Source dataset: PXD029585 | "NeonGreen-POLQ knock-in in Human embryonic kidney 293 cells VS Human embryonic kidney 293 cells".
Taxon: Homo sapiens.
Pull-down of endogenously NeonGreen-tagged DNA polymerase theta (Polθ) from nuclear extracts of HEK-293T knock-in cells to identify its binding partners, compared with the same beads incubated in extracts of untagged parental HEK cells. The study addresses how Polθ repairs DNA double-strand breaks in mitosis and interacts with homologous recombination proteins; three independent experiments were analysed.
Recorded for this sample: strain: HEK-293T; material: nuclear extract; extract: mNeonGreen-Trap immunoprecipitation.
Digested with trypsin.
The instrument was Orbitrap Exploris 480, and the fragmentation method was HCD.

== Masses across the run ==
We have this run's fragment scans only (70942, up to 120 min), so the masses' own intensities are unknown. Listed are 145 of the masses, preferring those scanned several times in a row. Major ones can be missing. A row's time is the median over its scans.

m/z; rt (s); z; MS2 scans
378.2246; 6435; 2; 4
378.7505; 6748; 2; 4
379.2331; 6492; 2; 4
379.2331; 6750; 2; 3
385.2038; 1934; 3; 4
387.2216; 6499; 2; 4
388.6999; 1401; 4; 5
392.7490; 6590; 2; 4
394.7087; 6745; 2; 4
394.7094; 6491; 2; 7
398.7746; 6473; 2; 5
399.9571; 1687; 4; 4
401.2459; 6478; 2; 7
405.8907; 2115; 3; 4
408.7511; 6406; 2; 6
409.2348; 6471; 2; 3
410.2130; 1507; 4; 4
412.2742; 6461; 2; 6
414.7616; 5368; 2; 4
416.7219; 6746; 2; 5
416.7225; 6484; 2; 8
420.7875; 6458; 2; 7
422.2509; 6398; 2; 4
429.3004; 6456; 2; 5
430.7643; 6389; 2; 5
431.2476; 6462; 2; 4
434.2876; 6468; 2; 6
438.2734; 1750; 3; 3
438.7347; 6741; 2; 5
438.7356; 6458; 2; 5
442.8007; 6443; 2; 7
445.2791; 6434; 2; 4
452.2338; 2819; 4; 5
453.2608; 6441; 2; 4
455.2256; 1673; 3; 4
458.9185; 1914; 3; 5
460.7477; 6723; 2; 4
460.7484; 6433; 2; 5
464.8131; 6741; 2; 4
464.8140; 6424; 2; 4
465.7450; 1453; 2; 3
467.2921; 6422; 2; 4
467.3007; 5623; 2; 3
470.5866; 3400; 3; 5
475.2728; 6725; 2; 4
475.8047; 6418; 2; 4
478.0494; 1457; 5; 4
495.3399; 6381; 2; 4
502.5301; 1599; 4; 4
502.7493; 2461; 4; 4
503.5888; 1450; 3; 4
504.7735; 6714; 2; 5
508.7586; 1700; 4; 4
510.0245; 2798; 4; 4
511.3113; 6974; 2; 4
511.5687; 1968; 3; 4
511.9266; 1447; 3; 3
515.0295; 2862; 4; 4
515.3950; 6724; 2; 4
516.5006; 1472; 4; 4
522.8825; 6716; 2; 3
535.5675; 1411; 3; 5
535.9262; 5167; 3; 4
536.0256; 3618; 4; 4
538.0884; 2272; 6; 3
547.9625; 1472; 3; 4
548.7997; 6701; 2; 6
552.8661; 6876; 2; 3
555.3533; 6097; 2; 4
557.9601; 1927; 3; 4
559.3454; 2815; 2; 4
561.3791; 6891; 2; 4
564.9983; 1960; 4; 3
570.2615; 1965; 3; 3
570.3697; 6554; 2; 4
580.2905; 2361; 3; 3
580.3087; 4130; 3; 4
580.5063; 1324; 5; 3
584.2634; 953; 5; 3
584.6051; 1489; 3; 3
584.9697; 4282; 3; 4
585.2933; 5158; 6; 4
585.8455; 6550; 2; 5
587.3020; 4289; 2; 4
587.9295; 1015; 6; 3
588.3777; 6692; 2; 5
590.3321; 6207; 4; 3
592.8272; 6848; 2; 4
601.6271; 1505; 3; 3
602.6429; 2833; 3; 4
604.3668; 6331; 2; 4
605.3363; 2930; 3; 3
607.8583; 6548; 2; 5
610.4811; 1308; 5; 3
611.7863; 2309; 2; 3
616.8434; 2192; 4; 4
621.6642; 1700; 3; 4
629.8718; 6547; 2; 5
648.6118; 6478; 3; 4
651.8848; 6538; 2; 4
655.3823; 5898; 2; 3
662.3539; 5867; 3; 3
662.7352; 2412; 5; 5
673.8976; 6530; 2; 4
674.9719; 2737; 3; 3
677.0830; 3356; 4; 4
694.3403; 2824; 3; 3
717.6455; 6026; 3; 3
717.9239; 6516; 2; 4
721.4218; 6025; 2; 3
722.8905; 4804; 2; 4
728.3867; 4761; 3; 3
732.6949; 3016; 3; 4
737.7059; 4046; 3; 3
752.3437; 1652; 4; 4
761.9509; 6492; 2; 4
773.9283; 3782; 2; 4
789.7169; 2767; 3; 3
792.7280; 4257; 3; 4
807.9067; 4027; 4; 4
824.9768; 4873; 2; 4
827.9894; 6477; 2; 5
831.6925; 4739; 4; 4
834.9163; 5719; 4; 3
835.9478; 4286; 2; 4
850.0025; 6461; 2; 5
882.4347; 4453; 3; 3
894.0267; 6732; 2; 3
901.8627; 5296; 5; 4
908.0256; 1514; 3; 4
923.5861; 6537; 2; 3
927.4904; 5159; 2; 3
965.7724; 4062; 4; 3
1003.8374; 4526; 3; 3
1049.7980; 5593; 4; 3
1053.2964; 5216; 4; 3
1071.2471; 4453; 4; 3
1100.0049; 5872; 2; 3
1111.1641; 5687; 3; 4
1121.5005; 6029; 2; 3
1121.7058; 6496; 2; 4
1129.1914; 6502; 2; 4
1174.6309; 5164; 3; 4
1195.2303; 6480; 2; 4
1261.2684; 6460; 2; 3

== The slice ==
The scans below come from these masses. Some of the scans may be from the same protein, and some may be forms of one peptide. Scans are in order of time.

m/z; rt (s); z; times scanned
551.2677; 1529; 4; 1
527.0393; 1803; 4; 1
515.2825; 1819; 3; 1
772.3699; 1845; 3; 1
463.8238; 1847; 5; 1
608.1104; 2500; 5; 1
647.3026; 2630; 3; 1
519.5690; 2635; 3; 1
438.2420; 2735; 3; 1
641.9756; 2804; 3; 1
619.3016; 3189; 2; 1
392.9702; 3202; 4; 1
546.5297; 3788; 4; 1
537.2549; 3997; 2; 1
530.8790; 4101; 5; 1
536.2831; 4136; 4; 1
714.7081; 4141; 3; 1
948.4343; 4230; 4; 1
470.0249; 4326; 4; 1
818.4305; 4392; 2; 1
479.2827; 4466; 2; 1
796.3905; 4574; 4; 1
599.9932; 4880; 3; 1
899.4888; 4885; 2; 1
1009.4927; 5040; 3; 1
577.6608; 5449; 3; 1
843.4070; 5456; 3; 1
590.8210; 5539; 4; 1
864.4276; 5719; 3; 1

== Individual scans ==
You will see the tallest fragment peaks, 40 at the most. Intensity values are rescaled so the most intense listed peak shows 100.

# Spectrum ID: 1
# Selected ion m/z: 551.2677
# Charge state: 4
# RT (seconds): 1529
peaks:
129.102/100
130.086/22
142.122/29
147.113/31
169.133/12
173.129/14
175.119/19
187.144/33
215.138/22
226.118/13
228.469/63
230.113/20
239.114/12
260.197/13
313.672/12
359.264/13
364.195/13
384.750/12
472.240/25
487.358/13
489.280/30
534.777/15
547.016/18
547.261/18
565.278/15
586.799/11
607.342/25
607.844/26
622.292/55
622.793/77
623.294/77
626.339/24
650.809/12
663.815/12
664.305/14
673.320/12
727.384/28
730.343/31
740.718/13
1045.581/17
Proposed sequence: RRPYGSPEGQDTMTHNSLR
P(correct): 90%
Protein: Polypeptide N-acetylgalactosaminyltransferase 11 (GALNT11, Q8NCW6)
Peak labels:
| m/z | ion |
|---|---|
| 175.119 | y1 |
| 489.280 | y4 |
| 626.339 | y5 |
| 313.672 | y5++ |
| 727.384 | y6 |
| 364.195 | y6++ |
| 472.240 | b8++ |
| 622.292 | b11++ |
| 663.815 | b12-H2O++ |
| 664.305 | b12-NH3++ |
| 622.793 | b11++ isotope |
| 623.294 | b11++ 2nd isotope |

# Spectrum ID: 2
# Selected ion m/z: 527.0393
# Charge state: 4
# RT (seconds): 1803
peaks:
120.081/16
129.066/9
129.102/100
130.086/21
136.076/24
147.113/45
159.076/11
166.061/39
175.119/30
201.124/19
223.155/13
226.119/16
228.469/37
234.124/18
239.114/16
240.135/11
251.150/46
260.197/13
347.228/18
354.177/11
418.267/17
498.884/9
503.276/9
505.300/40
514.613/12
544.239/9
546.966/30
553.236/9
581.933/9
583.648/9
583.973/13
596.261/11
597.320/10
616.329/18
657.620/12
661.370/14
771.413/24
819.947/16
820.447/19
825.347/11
Proposed sequence: LPQQPPSEQRPHTAHLLR
P(correct): 60%
Protein: Major facilitator superfamily domain-containing protein 3 (MFSD3, Q96ES6), if the peptide is right
Peak labels:
| m/z | ion |
|---|---|
| 175.119 | y1 |
| 771.413 | y13++ |
| 514.613 | y13+++ |
| 819.947 | y14++ |
| 546.966 | y14+++ |
| 661.370 | b6 |
| 820.447 | y14++ isotope |

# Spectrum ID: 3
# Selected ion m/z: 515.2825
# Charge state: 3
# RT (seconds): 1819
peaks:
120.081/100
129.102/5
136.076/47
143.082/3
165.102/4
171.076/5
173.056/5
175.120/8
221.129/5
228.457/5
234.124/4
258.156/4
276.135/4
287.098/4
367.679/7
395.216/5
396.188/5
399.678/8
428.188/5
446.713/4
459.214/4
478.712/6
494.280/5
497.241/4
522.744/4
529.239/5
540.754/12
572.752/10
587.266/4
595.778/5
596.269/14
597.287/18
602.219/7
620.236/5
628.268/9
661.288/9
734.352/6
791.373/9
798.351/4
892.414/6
Proposed sequence: NFTQSSNLIVHKR
P(correct): 60%
Protein: Zinc finger protein 195 (ZNF195, O14628), if the peptide is right
Peak labels:
| m/z | ion |
|---|---|
| 175.120 | y1 |
| 892.414 | b8 |
| 234.124 | a2 |
| 120.081 | F immonium |

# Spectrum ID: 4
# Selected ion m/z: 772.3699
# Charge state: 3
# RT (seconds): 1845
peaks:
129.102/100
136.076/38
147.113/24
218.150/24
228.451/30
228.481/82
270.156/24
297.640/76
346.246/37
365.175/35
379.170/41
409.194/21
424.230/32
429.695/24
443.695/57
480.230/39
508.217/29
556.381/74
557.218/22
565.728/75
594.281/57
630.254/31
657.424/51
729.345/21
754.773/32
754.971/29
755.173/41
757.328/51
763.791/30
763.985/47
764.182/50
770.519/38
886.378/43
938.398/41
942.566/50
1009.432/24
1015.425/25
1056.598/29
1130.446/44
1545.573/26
Proposed sequence: RDHANYEEDENGDITPIKAK
P(correct): 99%
Protein: M-phase phosphoprotein 6 (MPHOSPH6, Q99547)
Peak labels:
| m/z | ion |
|---|---|
| 147.113 | y1 |
| 218.150 | y2 |
| 346.246 | y3 |
| 556.381 | y5 |
| 657.424 | y6 |
| 770.519 | y7 |
| 942.566 | y9 |
| 1056.598 | y10 |
| 409.194 | b3 |
| 480.230 | b4 |
| 594.281 | b5 |
| 297.640 | b5++ |
| 757.328 | b6 |
| 379.170 | b6++ |
| 886.378 | b7 |
| 443.695 | b7++ |
| 1015.425 | b8 |
| 508.217 | b8++ |
| 1130.446 | b9 |
| 565.728 | b9++ |
| 630.254 | b10++ |
| 1545.573 | b13 |
| 129.102 | y1-H2O |
| 557.218 | b9-NH3++ |
| 729.345 | a6 |
| 136.076 | Y immonium |

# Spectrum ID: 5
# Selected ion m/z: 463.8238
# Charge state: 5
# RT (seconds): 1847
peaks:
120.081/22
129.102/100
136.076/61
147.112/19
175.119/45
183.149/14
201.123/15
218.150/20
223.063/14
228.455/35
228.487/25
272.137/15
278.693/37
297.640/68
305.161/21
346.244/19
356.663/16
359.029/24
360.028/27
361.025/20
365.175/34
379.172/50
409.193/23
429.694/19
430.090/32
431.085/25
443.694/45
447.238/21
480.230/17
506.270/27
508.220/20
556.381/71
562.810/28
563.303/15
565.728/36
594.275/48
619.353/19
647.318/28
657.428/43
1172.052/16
Same neutral mass as scan 4, at another charge and at about the same time. Shared peaks include scan 4's b7++, b8++, b9++, y1, y2, y3, y5 and y6.
Proposed sequence: RDHANYEEDENGDITPIKAK
P(correct): 99%
Protein: M-phase phosphoprotein 6 (MPHOSPH6, Q99547)
Peak labels:
| m/z | ion |
|---|---|
| 147.112 | y1 |
| 218.150 | y2 |
| 346.244 | y3 |
| 556.381 | y5 |
| 278.693 | y5++ |
| 657.428 | y6 |
| 272.137 | b2 |
| 409.193 | b3 |
| 480.230 | b4 |
| 594.275 | b5 |
| 297.640 | b5++ |
| 379.172 | b6++ |
| 443.694 | b7++ |
| 508.220 | b8++ |
| 565.728 | b9++ |
| 129.102 | y1-H2O |
| 201.123 | y2-NH3 |
| 136.076 | Y immonium |

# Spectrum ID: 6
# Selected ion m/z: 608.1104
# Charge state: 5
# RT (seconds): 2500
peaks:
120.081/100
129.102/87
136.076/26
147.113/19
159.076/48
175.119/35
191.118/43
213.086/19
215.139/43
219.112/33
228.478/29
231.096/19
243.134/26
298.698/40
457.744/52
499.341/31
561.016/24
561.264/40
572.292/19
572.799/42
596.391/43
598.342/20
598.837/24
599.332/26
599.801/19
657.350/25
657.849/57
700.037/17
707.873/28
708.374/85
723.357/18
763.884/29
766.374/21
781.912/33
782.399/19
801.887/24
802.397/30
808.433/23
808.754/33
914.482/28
Proposed sequence: LEEQNPDIVSEKKPATEVDPTHFEKR
P(correct): 60%
Protein: Tyrosine-protein kinase JAK1 (JAK1, P23458), if the peptide is right
Peak labels:
| m/z | ion |
|---|---|
| 175.119 | y1 |
| 914.482 | y7 |
| 457.744 | y7++ |
| 763.884 | y13++ |
| 700.037 | y18+++ |
| 243.134 | b2 |
| 215.139 | a2 |
| 120.081 | F immonium |

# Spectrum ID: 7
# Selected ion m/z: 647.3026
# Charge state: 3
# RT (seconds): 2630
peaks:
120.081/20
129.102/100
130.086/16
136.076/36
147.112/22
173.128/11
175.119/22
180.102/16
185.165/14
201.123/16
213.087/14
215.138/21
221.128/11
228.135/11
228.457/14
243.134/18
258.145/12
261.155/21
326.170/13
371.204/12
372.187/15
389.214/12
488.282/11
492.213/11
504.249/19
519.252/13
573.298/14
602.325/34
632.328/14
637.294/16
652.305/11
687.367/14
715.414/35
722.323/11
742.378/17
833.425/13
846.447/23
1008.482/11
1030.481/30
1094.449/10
Proposed sequence: M[+15.9949]SMKEVDEQMLNVQNK
P(correct): 90%
Protein: Tubulin beta chain (TUBB, P07437) (or a close relative)
Peak labels:
| m/z | ion |
|---|---|
| 147.112 | y1 |
| 261.155 | y2 |
| 389.214 | y3 |
| 488.282 | y4 |
| 602.325 | y5 |
| 715.414 | y6 |
| 846.447 | y7 |
| 722.323 | b6 |
| 1094.449 | b9 |
| 129.102 | y1-H2O |
| 130.086 | y1-NH3 |
| 371.204 | y3-H2O |
| 372.187 | y3-NH3 |

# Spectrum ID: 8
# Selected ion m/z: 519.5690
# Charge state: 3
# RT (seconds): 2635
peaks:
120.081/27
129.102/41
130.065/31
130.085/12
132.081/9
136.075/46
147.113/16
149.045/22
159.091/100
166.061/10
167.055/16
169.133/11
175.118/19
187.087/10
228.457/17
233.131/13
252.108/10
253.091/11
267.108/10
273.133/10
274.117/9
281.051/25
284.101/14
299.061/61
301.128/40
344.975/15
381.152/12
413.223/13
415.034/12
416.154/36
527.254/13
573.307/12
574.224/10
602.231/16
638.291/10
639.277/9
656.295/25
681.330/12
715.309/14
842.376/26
Proposed sequence: YHDWLWENHEK
P(correct): 99%
Protein: Methyl-CpG-binding domain protein 4 (MBD4, O95243)
Peak labels:
| m/z | ion |
|---|---|
| 147.113 | y1 |
| 527.254 | y4 |
| 656.295 | y5 |
| 842.376 | y6 |
| 301.128 | b2 |
| 416.154 | b3 |
| 602.231 | b4 |
| 715.309 | b5 |
| 129.102 | y1-H2O |
| 130.085 | y1-NH3 |
| 130.065 | y2-NH3++ |
| 638.291 | y5-H2O |
| 639.277 | y5-NH3 |
| 273.133 | a2 |
| 252.108 | int. NH |
| 253.091 | int. HD |
| 267.108 | int. HE |
| 381.152 | int. ENH |
| 136.075 | Y immonium |
| 159.091 | W immonium |

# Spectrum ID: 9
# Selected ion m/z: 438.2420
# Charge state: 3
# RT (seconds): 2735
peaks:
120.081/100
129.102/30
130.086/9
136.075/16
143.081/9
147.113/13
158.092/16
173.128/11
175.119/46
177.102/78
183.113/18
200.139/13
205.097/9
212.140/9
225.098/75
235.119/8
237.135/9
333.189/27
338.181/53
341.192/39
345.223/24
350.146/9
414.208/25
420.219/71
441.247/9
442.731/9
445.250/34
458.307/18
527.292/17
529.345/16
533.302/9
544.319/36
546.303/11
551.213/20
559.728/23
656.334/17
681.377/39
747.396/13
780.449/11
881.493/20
Proposed sequence: GFQVTVHVGNVR
P(correct): 99%
Protein: GTP-binding protein 2 (GTPBP2, Q9BX10)
Peak labels:
| m/z | ion |
|---|---|
| 175.119 | y1 |
| 445.250 | y4 |
| 544.319 | y5 |
| 681.377 | y6 |
| 341.192 | y6++ |
| 780.449 | y7 |
| 881.493 | y8 |
| 441.247 | y8++ |
| 205.097 | b2 |
| 158.092 | y1-NH3 |
| 527.292 | y5-NH3 |
| 546.303 | y10-NH3++ |
| 414.208 | b4-H2O |
| 177.102 | a2 |
| 237.135 | int. VH |
| 338.181 | int. TVH |
| 120.081 | F immonium |

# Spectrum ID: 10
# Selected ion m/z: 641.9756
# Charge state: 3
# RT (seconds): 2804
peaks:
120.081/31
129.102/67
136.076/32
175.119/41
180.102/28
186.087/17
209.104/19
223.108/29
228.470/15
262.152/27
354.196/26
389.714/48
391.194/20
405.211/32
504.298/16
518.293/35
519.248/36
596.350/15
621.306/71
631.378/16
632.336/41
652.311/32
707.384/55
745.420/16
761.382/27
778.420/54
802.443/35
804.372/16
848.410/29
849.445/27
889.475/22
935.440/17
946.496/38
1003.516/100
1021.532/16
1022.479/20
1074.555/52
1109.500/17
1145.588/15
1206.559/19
Proposed sequence: KDVFMPPSSSSELQESR
P(correct): 99%
Protein: Methyl-CpG-binding domain protein 4 (MBD4, O95243)
Peak labels:
| m/z | ion |
|---|---|
| 175.119 | y1 |
| 262.152 | y2 |
| 391.194 | y3 |
| 519.248 | y4 |
| 632.336 | y5 |
| 761.382 | y6 |
| 848.410 | y7 |
| 935.440 | y8 |
| 1022.479 | y9 |
| 1109.500 | y10 |
| 1206.559 | y11 |
| 652.311 | y12++ |
| 621.306 | b5 |
| 120.081 | F immonium |
Likely co-fragmented peptide: AHLTVGQAAAGGSGNLLTER [z=3] - b2 209.104, y3 405.211, y4 518.293, y5 631.378, b7 707.384, y6 745.420, b8 778.420, y7 802.443, y8 889.475, y9 946.496, y10 1003.516, y11 1074.555, y12 1145.588

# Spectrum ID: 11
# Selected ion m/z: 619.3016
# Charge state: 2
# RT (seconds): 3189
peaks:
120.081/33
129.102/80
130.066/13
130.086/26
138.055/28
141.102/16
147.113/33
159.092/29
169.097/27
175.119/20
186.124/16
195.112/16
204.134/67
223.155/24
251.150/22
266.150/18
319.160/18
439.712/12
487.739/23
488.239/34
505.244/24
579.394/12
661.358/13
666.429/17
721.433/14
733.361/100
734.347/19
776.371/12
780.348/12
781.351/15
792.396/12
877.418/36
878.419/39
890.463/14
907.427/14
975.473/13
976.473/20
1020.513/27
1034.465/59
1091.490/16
Proposed sequence: RGGFSLDWDGK
P(correct): 95%
Protein: FAD-dependent oxidoreductase domain-containing protein 1 (FOXRED1, Q96CU9)
Peak labels:
| m/z | ion |
|---|---|
| 147.113 | y1 |
| 204.134 | y2 |
| 319.160 | y3 |
| 733.361 | b7 |
| 1034.465 | b9 |
| 1091.490 | b10 |
| 129.102 | y1-H2O |
| 130.086 | y1-NH3 |
| 186.124 | y2-H2O |
| 120.081 | F immonium |
| 159.092 | W immonium |

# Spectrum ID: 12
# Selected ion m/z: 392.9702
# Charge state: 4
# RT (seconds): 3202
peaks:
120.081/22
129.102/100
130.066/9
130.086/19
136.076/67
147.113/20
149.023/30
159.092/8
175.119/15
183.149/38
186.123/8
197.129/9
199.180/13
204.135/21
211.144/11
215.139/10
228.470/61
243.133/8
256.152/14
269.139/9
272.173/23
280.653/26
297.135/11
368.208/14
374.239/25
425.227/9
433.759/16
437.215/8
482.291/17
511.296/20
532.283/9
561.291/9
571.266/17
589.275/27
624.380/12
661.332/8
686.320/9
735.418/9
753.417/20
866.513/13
Proposed sequence: QWKYPIELHGIGK
P(correct): 99%
Protein: Methyl-CpG-binding domain protein 4 (MBD4, O95243)
Peak labels:
| m/z | ion |
|---|---|
| 147.113 | y1 |
| 204.135 | y2 |
| 374.239 | y4 |
| 511.296 | y5 |
| 256.152 | y5++ |
| 624.380 | y6 |
| 753.417 | y7 |
| 866.513 | y8 |
| 433.759 | y8++ |
| 482.291 | y9++ |
| 129.102 | y1-H2O |
| 130.086 | y1-NH3 |
| 186.123 | y2-H2O |
| 735.418 | y7-H2O |
| 368.208 | y7-H2O++ |
| 297.135 | b2-H2O |
| 425.227 | b3-H2O |
| 589.275 | b4-NH3 |
| 686.320 | b5-NH3 |
| 183.149 | int. PI-CO |
| 211.144 | int. PI |
| 215.139 | int. IE-CO |
| 243.133 | int. IE |
| 437.215 | int. ELHG |
| 136.076 | Y immonium |
| 159.092 | W immonium |

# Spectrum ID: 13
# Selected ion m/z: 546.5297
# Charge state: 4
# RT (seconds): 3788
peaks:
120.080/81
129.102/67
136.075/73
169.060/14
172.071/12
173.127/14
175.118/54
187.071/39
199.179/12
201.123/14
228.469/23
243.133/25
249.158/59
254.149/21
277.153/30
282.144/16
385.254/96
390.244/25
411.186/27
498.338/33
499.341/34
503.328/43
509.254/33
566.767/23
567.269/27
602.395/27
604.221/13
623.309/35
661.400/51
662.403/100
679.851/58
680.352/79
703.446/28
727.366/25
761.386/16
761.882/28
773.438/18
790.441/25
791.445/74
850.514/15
Proposed sequence: NGETSLKPEDFDFTVLSKR
P(correct): 90%
Protein: Methyl-CpG-binding domain protein 4 (MBD4, O95243)
Peak labels:
| m/z | ion |
|---|---|
| 175.118 | y1 |
| 390.244 | y3 |
| 503.328 | y4 |
| 602.395 | y5 |
| 703.446 | y6 |
| 850.514 | y7 |
| 727.366 | y12++ |
| 172.071 | b2 |
| 604.221 | int. PEDFD |
| 120.080 | F immonium |

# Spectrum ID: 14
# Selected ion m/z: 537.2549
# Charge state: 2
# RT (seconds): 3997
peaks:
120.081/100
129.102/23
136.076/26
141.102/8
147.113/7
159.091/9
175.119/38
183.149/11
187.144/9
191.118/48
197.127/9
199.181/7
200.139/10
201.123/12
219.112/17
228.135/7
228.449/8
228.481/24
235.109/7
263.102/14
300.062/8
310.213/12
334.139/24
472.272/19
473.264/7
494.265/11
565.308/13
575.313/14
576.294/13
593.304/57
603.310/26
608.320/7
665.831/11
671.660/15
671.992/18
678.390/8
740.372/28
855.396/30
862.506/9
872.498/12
Proposed sequence: AFDFPSSFR
P(correct): 98%
Protein: Zinc finger protein 627 (ZNF627, Q7L945)
Peak labels:
| m/z | ion |
|---|---|
| 175.119 | y1 |
| 593.304 | y5 |
| 740.372 | y6 |
| 855.396 | y7 |
| 219.112 | b2 |
| 334.139 | b3 |
| 191.118 | a2 |
| 235.109 | int. SF |
| 263.102 | int. FD |
| 120.081 | F immonium |

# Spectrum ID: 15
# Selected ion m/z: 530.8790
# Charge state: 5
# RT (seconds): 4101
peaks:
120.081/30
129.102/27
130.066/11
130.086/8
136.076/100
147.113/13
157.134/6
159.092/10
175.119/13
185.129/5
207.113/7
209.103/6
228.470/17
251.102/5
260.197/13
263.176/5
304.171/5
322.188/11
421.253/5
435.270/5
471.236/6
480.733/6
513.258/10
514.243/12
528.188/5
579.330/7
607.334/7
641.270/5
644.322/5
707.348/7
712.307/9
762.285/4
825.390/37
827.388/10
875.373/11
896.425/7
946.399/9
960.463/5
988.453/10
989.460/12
Proposed sequence: LAHVWLDEYKEQYFSLRPDLK
P(correct): 90%
Protein: Polypeptide N-acetylgalactosaminyltransferase 11 (GALNT11, Q8NCW6)
Peak labels:
| m/z | ion |
|---|---|
| 147.113 | y1 |
| 260.197 | y2 |
| 644.322 | y15+++ |
| 185.129 | b2 |
| 322.188 | b3 |
| 421.253 | b4 |
| 607.334 | b5 |
| 304.171 | b5++ |
| 129.102 | y1-H2O |
| 130.086 | y1-NH3 |
| 157.134 | a2 |
| 209.103 | int. AH |
| 120.081 | F immonium |
| 136.076 | Y immonium |
| 159.092 | W immonium |

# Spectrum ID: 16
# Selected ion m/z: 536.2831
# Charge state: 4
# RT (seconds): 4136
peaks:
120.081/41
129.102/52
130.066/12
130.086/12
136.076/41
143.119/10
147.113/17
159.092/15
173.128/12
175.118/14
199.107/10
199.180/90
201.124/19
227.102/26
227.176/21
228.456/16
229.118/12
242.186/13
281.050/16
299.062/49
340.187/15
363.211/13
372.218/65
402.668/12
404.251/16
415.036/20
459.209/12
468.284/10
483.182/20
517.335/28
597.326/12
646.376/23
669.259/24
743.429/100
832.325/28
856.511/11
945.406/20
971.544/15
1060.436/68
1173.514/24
Proposed sequence: IISEEHWYLDLPELKEK
P(correct): 99%
Protein: M-phase phosphoprotein 6 (MPHOSPH6, Q99547)
Peak labels:
| m/z | ion |
|---|---|
| 147.113 | y1 |
| 404.251 | y3 |
| 517.335 | y4 |
| 646.376 | y5 |
| 743.429 | y6 |
| 372.218 | y6++ |
| 856.511 | y7 |
| 971.544 | y8 |
| 227.176 | b2 |
| 129.102 | y1-H2O |
| 130.086 | y1-NH3 |
| 130.066 | y2-NH3++ |
| 363.211 | y6-H2O++ |
| 199.180 | a2 |
| 173.128 | int. IS-CO |
| 199.107 | int. PE-CO |
| 201.124 | int. IS |
| 227.102 | int. PE |
| 229.118 | int. LD |
| 242.186 | int. LK |
| 340.187 | int. LPE |
| 459.209 | int. ISEE |
| 468.284 | int. PELK |
| 483.182 | int. SEEH |
| 597.326 | int. PELKE |
| 136.076 | Y immonium |
| 159.092 | W immonium |

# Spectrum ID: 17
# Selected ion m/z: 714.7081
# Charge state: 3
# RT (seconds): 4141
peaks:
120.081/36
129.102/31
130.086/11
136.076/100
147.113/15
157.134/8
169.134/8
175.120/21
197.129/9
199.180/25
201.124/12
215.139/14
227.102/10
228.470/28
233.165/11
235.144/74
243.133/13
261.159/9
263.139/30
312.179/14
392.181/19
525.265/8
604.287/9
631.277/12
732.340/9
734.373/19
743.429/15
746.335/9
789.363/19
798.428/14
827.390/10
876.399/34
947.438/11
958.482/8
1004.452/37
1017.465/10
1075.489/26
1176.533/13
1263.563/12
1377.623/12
Proposed sequence: IISEEHWYLDLPELKEK
P(correct): 60%
Protein: M-phase phosphoprotein 6 (MPHOSPH6, Q99547), if the peptide is right
Peak labels:
| m/z | ion |
|---|---|
| 147.113 | y1 |
| 743.429 | y6 |
| 958.482 | y15++ |
| 129.102 | y1-H2O |
| 130.086 | y1-NH3 |
| 199.180 | a2 |
| 136.076 | Y immonium |
Likely co-fragmented peptide: YVELFLNSTAGASGGAYEHR [z=3] - y1 175.120, b2 263.139, y2 312.179, b3 392.181, y4 604.287, y6 732.340, y7 789.363, y8 876.399, y9 947.438, y10 1004.452, y11 1075.489, y12 1176.533, y13 1263.563, y14 1377.623

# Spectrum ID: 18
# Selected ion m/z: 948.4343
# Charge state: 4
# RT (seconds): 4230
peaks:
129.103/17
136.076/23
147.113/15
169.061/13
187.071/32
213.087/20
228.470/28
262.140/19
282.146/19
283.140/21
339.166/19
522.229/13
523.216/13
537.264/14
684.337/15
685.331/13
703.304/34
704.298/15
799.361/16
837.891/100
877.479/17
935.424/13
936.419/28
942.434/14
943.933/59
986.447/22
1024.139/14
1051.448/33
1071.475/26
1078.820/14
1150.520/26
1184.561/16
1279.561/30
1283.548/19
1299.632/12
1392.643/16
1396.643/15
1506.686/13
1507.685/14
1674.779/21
Proposed sequence: EGLGSNYLGGRSPTEQEEPDPANLEVDHDFFQDK
P(correct): 90%
Protein: FAD-dependent oxidoreductase domain-containing protein 1 (FOXRED1, Q96CU9)
Peak labels:
| m/z | ion |
|---|---|
| 147.113 | y1 |
| 262.140 | y2 |
| 537.264 | y4 |
| 684.337 | y5 |
| 799.361 | y6 |
| 936.419 | y7 |
| 1051.448 | y8 |
| 1150.520 | y9 |
| 1279.561 | y10 |
| 1392.643 | y11 |
| 1506.686 | y12 |
| 1674.779 | y14 |
| 837.891 | y14++ |
| 943.933 | y16++ |
| 986.447 | y26+++ |
| 1024.139 | y27+++ |
| 187.071 | b2 |
| 129.103 | y1-H2O |
| 935.424 | y16-NH3++ |
| 169.061 | b2-H2O |
| 282.146 | b3-H2O |
| 339.166 | b4-H2O |
| 703.304 | b7-H2O |
| 213.087 | int. PD |
| 283.140 | int. PAN |
| 136.076 | Y immonium |
| 1507.685 | y12 isotope |

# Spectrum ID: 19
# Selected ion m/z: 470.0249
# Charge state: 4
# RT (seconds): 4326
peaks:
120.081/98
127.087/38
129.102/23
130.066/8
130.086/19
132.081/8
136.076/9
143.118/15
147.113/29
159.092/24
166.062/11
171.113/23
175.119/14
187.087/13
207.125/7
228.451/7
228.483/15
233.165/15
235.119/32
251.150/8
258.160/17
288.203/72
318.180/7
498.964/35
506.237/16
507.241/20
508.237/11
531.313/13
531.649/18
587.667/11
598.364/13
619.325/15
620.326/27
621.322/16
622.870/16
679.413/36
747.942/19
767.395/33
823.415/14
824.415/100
Proposed sequence: VWPHLALRVPAFETLK
P(correct): 90%
Protein: FAD-dependent oxidoreductase domain-containing protein 1 (FOXRED1, Q96CU9)
Peak labels:
| m/z | ion |
|---|---|
| 147.113 | y1 |
| 622.870 | y11++ |
| 679.413 | y12++ |
| 747.942 | y13++ |
| 498.964 | y13+++ |
| 531.313 | y14+++ |
| 129.102 | y1-H2O |
| 130.086 | y1-NH3 |
| 620.326 | y5-NH3 |
| 258.160 | a2 |
| 120.081 | F immonium |
| 159.092 | W immonium |
| 531.649 | y14+++ isotope |

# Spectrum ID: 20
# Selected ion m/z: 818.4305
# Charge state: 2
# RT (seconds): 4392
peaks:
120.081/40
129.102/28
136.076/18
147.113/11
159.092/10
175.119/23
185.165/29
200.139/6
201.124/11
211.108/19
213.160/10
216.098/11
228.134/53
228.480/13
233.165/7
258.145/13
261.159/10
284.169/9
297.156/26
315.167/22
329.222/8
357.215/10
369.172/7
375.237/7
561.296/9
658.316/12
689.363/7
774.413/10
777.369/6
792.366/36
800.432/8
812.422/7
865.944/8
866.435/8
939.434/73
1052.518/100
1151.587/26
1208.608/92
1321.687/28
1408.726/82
Proposed sequence: VQSLGVLFCQGEVTR
P(correct): 99%
Protein: FAD-dependent oxidoreductase domain-containing protein 1 (FOXRED1, Q96CU9)
Peak labels:
| m/z | ion |
|---|---|
| 175.119 | y1 |
| 375.237 | y3 |
| 561.296 | y5 |
| 689.363 | y6 |
| 792.366 | y7 |
| 939.434 | y8 |
| 1052.518 | y9 |
| 1151.587 | y10 |
| 1208.608 | y11 |
| 1321.687 | y12 |
| 1408.726 | y13 |
| 228.134 | b2 |
| 315.167 | b3 |
| 211.108 | b2-NH3 |
| 297.156 | b3-H2O |
| 200.139 | a2 |
| 185.165 | int. VL-CO |
| 201.124 | int. SL |
| 213.160 | int. VL |
| 216.098 | int. QS |
| 233.165 | int. LF-CO |
| 258.145 | int. SLG |
| 261.159 | int. LF |
| 357.215 | int. SLGV |
| 120.081 | F immonium |

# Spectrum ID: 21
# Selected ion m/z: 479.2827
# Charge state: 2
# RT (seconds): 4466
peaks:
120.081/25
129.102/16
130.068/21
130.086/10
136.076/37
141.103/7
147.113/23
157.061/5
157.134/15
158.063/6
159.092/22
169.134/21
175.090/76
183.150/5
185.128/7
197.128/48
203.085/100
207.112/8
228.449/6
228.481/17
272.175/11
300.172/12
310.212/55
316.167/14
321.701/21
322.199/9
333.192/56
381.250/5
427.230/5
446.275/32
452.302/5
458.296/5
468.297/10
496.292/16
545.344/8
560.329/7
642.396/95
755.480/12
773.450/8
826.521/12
Proposed sequence: MAIPVLWK
P(correct): 99%
Protein: Methyl-CpG-binding domain protein 4 (MBD4, O95243)
Peak labels:
| m/z | ion |
|---|---|
| 147.113 | y1 |
| 333.192 | y2 |
| 446.275 | y3 |
| 545.344 | y4 |
| 642.396 | y5 |
| 321.701 | y5++ |
| 755.480 | y6 |
| 826.521 | y7 |
| 203.085 | b2 |
| 316.167 | b3 |
| 129.102 | y1-H2O |
| 130.086 | y1-NH3 |
| 175.090 | a2 |
| 157.134 | int. AI-CO |
| 169.134 | int. PV-CO |
| 185.128 | int. AI |
| 197.128 | int. PV |
| 272.175 | int. LW-CO |
| 300.172 | int. LW |
| 310.212 | int. IPV |
| 381.250 | int. AIPV |
| 496.292 | int. PVLW |
| 159.092 | W immonium |

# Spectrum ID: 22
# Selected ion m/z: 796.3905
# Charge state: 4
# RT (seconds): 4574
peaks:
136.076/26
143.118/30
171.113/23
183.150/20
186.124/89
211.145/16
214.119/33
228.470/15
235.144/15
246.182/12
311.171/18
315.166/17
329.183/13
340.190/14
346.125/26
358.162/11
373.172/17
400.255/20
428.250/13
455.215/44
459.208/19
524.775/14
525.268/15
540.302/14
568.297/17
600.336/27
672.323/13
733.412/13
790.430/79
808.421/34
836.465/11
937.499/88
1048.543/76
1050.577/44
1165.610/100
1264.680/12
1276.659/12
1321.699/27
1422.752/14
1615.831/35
Proposed sequence: YVYVWHCPQGPGLETPLVADTSGAYFRR
P(correct): 60%
Protein: FAD-dependent oxidoreductase domain-containing protein 1 (FOXRED1, Q96CU9), if the peptide is right
Peak labels:
| m/z | ion |
|---|---|
| 525.268 | b4 |
| 235.144 | a2 |
| 136.076 | Y immonium |
Likely co-fragmented peptide: NVTEDLVPIEDIPDVHPDLQK [z=3] - b2 214.119, b3 315.166, y5 600.336, b6 672.323, y7 836.465, y9 1048.543, y11 1276.659, y14 1615.831

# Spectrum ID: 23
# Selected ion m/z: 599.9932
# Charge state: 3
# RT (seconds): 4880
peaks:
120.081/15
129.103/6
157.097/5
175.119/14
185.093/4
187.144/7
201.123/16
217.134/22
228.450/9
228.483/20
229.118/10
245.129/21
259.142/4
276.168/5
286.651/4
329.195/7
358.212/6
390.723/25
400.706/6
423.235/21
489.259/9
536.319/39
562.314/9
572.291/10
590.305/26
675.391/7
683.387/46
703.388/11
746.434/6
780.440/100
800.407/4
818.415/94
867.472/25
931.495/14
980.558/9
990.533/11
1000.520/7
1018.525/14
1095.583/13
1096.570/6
Proposed sequence: GRFQTIDLSPFLFTR
P(correct): 99%
Protein: FAD-dependent oxidoreductase domain-containing protein 1 (FOXRED1, Q96CU9)
Peak labels:
| m/z | ion |
|---|---|
| 175.119 | y1 |
| 276.168 | y2 |
| 423.235 | y3 |
| 536.319 | y4 |
| 683.387 | y5 |
| 780.440 | y6 |
| 390.723 | y6++ |
| 867.472 | y7 |
| 980.558 | y8 |
| 1095.583 | y9 |
| 489.259 | b4 |
| 245.129 | b4++ |
| 590.305 | b5 |
| 703.388 | b6 |
| 818.415 | b7 |
| 931.495 | b8 |
| 1018.525 | b9 |
| 259.142 | y2-NH3 |
| 572.291 | b5-H2O |
| 286.651 | b5-H2O++ |
| 800.407 | b7-H2O |
| 400.706 | b7-H2O++ |
| 1000.520 | b9-H2O |
| 675.391 | a6 |
| 990.533 | a9 |
| 157.097 | int. SP-CO |
| 185.093 | int. SP |
| 201.123 | int. LS |
| 229.118 | int. ID |
| 358.212 | int. PFL |
| 120.081 | F immonium |

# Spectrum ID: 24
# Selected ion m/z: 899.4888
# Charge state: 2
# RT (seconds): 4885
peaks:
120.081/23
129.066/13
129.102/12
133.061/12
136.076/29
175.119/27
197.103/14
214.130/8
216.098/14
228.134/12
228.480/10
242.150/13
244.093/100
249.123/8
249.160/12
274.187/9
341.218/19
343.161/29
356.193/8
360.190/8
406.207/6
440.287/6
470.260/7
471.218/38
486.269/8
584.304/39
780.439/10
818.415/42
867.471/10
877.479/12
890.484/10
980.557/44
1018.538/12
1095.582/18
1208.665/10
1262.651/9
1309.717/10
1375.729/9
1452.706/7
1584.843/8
The same neutral mass as scan 23, in a different charge state and at about the same time. The peaks in common include scan 23's b7, b9, y1, y6, y7, y8 and y9.
Proposed sequence: GRFQTIDLSPFLFTR
P(correct): 99%
Protein: FAD-dependent oxidoreductase domain-containing protein 1 (FOXRED1, Q96CU9)
Peak labels:
| m/z | ion |
|---|---|
| 175.119 | y1 |
| 780.439 | y6 |
| 867.471 | y7 |
| 980.557 | y8 |
| 1095.582 | y9 |
| 1208.665 | y10 |
| 1309.717 | y11 |
| 1584.843 | y13 |
| 214.130 | b2 |
| 818.415 | b7 |
| 1018.538 | b9 |
| 1262.651 | b11 |
| 1375.729 | b12 |
| 406.207 | y3-NH3 |
| 197.103 | b2-NH3 |
| 890.484 | parent-H2O++ |
| 120.081 | F immonium |

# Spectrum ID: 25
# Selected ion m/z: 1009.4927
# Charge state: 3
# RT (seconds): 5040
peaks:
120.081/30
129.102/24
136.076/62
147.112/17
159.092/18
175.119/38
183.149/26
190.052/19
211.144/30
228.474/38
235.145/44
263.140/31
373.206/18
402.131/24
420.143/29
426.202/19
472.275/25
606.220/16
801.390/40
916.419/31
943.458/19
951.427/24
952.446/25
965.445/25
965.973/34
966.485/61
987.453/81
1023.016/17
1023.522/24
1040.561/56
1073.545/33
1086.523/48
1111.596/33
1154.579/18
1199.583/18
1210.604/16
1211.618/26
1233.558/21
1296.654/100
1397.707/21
Proposed sequence: YVYVWHCPQGPGLETPLVADTSGAYFR
P(correct): 90%
Protein: FAD-dependent oxidoreductase domain-containing protein 1 (FOXRED1, Q96CU9)
Peak labels:
| m/z | ion |
|---|---|
| 175.119 | y1 |
| 801.390 | y7 |
| 916.419 | y8 |
| 987.453 | y9 |
| 1086.523 | y10 |
| 1296.654 | y12 |
| 1397.707 | y13 |
| 263.140 | b2 |
| 426.202 | b3 |
| 951.427 | b7 |
| 1233.558 | b10 |
| 235.145 | a2 |
| 183.149 | int. PL-CO |
| 211.144 | int. PL |
| 120.081 | F immonium |
| 136.076 | Y immonium |
| 159.092 | W immonium |

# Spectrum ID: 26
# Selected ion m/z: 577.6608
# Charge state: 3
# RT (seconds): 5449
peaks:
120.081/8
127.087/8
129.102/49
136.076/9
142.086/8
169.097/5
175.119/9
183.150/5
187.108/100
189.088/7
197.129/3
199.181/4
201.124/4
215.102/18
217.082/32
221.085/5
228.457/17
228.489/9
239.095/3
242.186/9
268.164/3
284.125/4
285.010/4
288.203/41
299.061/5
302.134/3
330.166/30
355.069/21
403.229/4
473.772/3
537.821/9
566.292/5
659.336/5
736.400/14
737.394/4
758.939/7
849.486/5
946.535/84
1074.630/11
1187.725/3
Proposed sequence: DVSELLKPLGLYDLR
P(correct): 99%
Protein: Methyl-CpG-binding domain protein 4 (MBD4, O95243)
Peak labels:
| m/z | ion |
|---|---|
| 175.119 | y1 |
| 288.203 | y2 |
| 403.229 | y3 |
| 566.292 | y4 |
| 736.400 | y6 |
| 849.486 | y7 |
| 946.535 | y8 |
| 473.772 | y8++ |
| 1074.630 | y9 |
| 537.821 | y9++ |
| 1187.725 | y10 |
| 758.939 | y13++ |
| 215.102 | b2 |
| 302.134 | b3 |
| 284.125 | b3-H2O |
| 187.108 | a2 |
| 189.088 | int. SE-CO |
| 217.082 | int. SE |
| 242.186 | int. LK |
| 268.164 | int. PLG |
| 330.166 | int. SEL |
| 659.336 | int. PLGLYD |
| 136.076 | Y immonium |

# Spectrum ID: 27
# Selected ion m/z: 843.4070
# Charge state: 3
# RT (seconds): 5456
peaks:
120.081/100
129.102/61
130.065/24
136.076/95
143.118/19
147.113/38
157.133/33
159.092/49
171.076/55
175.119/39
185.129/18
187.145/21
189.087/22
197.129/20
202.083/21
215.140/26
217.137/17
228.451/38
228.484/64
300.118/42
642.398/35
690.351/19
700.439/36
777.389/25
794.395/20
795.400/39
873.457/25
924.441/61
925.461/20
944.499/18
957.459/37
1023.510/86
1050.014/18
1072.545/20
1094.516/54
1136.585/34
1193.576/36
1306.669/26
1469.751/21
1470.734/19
Proposed sequence: STEIDDGEVLYLVHYYGWNVR
P(correct): 90%
Protein: AT-rich interactive domain-containing protein 4A (ARID4A, P29374)
Peak labels:
| m/z | ion |
|---|---|
| 175.119 | y1 |
| 794.395 | y6 |
| 957.459 | y7 |
| 1094.516 | y8 |
| 1193.576 | y9 |
| 1306.669 | y10 |
| 189.087 | b2 |
| 171.076 | b2-H2O |
| 300.118 | b3-H2O |
| 136.076 | Y immonium |
| 159.092 | W immonium |

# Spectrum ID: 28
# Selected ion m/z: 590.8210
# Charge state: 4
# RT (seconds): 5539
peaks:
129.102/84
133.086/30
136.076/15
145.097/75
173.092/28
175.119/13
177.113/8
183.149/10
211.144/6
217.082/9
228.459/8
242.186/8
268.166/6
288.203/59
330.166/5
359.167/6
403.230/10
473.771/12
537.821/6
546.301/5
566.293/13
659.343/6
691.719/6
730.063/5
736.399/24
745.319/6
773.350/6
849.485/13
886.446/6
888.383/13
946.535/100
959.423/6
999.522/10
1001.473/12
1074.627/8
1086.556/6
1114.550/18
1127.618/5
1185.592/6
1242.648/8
Relative to scan 26, this peptide measures about 629.29 Da heavier. Recurring here: scan 26's y3, y4, y6, y7, y8, y8++, y9 and y9++.
Proposed sequence: TADWRDVSELLKPLGLYDLR
P(correct): 99%
Protein: Methyl-CpG-binding domain protein 4 (MBD4, O95243)
Peak labels:
| m/z | ion |
|---|---|
| 175.119 | y1 |
| 288.203 | y2 |
| 403.230 | y3 |
| 566.293 | y4 |
| 736.399 | y6 |
| 849.485 | y7 |
| 946.535 | y8 |
| 473.771 | y8++ |
| 1074.627 | y9 |
| 537.821 | y9++ |
| 691.719 | y17+++ |
| 730.063 | y18+++ |
| 173.092 | b2 |
| 745.319 | b6 |
| 145.097 | a2 |
| 183.149 | int. PL-CO |
| 211.144 | int. PL |
| 217.082 | int. SE |
| 242.186 | int. LK |
| 268.166 | int. PLG |
| 330.166 | int. SEL |
| 659.343 | int. PLGLYD |
| 136.076 | Y immonium |

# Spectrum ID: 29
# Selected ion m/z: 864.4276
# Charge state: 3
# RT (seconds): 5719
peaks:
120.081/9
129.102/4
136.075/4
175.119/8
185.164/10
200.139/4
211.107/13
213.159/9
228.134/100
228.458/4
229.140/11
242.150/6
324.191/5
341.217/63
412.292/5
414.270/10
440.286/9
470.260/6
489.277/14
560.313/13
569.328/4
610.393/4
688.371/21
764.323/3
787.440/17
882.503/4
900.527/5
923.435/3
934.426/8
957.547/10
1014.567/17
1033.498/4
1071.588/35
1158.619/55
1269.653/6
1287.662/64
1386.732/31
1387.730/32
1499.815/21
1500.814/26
Proposed sequence: GEAVYQIGVEDNGLLVGLAEEEMR
P(correct): 60%
Protein: GTP-binding protein 2 (GTPBP2, Q9BX10), if the peptide is right
Peak labels:
| m/z | ion |
|---|---|
| 175.119 | y1 |
| 764.323 | y6 |
| 934.426 | y8 |
| 1033.498 | y9 |
| 136.075 | Y immonium |

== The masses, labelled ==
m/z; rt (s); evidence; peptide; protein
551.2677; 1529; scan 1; RRPYGSPEGQDTMTHNSLR; GALNT11
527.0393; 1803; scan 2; LPQQPPSEQRPHTAHLLR (uncertain); MFSD3, if the peptide is right
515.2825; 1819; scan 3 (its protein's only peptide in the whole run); NFTQSSNLIVHKR (uncertain); ZNF195, if the peptide is right (rests on one peptide)
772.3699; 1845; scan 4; RDHANYEEDENGDITPIKAK; MPHOSPH6
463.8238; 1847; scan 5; RDHANYEEDENGDITPIKAK; MPHOSPH6
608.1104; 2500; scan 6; LEEQNPDIVSEKKPATEVDPTHFEKR (uncertain); JAK1, if the peptide is right
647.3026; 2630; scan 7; M[+15.9949]SMKEVDEQMLNVQNK; TUBB (or a close relative)
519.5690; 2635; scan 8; YHDWLWENHEK; MBD4
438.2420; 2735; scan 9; GFQVTVHVGNVR; GTPBP2
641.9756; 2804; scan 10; KDVFMPPSSSSELQESR; MBD4
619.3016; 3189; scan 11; RGGFSLDWDGK; FOXRED1
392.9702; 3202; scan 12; QWKYPIELHGIGK; MBD4
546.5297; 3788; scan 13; NGETSLKPEDFDFTVLSKR; MBD4
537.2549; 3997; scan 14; AFDFPSSFR; ZNF627
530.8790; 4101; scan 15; LAHVWLDEYKEQYFSLRPDLK; GALNT11
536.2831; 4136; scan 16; IISEEHWYLDLPELKEK; MPHOSPH6
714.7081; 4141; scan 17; IISEEHWYLDLPELKEK (uncertain); MPHOSPH6, if the peptide is right
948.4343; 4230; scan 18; EGLGSNYLGGRSPTEQEEPDPANLEVDHDFFQDK; FOXRED1
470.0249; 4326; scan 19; VWPHLALRVPAFETLK; FOXRED1
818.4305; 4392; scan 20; VQSLGVLFCQGEVTR; FOXRED1
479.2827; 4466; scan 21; MAIPVLWK; MBD4
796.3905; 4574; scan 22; YVYVWHCPQGPGLETPLVADTSGAYFRR (uncertain); FOXRED1, if the peptide is right
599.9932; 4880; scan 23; GRFQTIDLSPFLFTR; FOXRED1
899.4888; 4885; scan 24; GRFQTIDLSPFLFTR; FOXRED1
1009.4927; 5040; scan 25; YVYVWHCPQGPGLETPLVADTSGAYFR; FOXRED1
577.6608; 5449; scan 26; DVSELLKPLGLYDLR; MBD4
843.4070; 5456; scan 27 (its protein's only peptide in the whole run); STEIDDGEVLYLVHYYGWNVR; ARID4A (rests on one peptide)
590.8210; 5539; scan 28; TADWRDVSELLKPLGLYDLR; MBD4
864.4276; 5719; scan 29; GEAVYQIGVEDNGLLVGLAEEEMR (uncertain); GTPBP2, if the peptide is right

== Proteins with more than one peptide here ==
- Scans 1 and 15: 2 peptides of Polypeptide N-acetylgalactosaminyltransferase 11 (GALNT11, Q8NCW6). These scans cover residues 383-422 of its 608 residues.
- Scans 4, 5 and 16: 2 peptides of M-phase phosphoprotein 6 (MPHOSPH6, Q99547). These scans cover residues 38-54 and 133-152 of its 160 residues. Scan 17 may belong here too.
- Scans 8, 10, 12, 13, 21, 26 and 28: 7 peptides of Methyl-CpG-binding domain protein 4 (MBD4, O95243). These scans cover residues 131-149, 186-202, 473-480, 493-512, 527-539 and 566-576 of its 580 residues.
- Scans 11, 18, 19, 20, 23, 24 and 25: 6 peptides of FAD-dependent oxidoreductase domain-containing protein 1 (FOXRED1, Q96CU9). These scans cover residues 23-33, 231-245, 325-351, 353-402 and 459-473 of its 486 residues. Scan 22 may belong here too.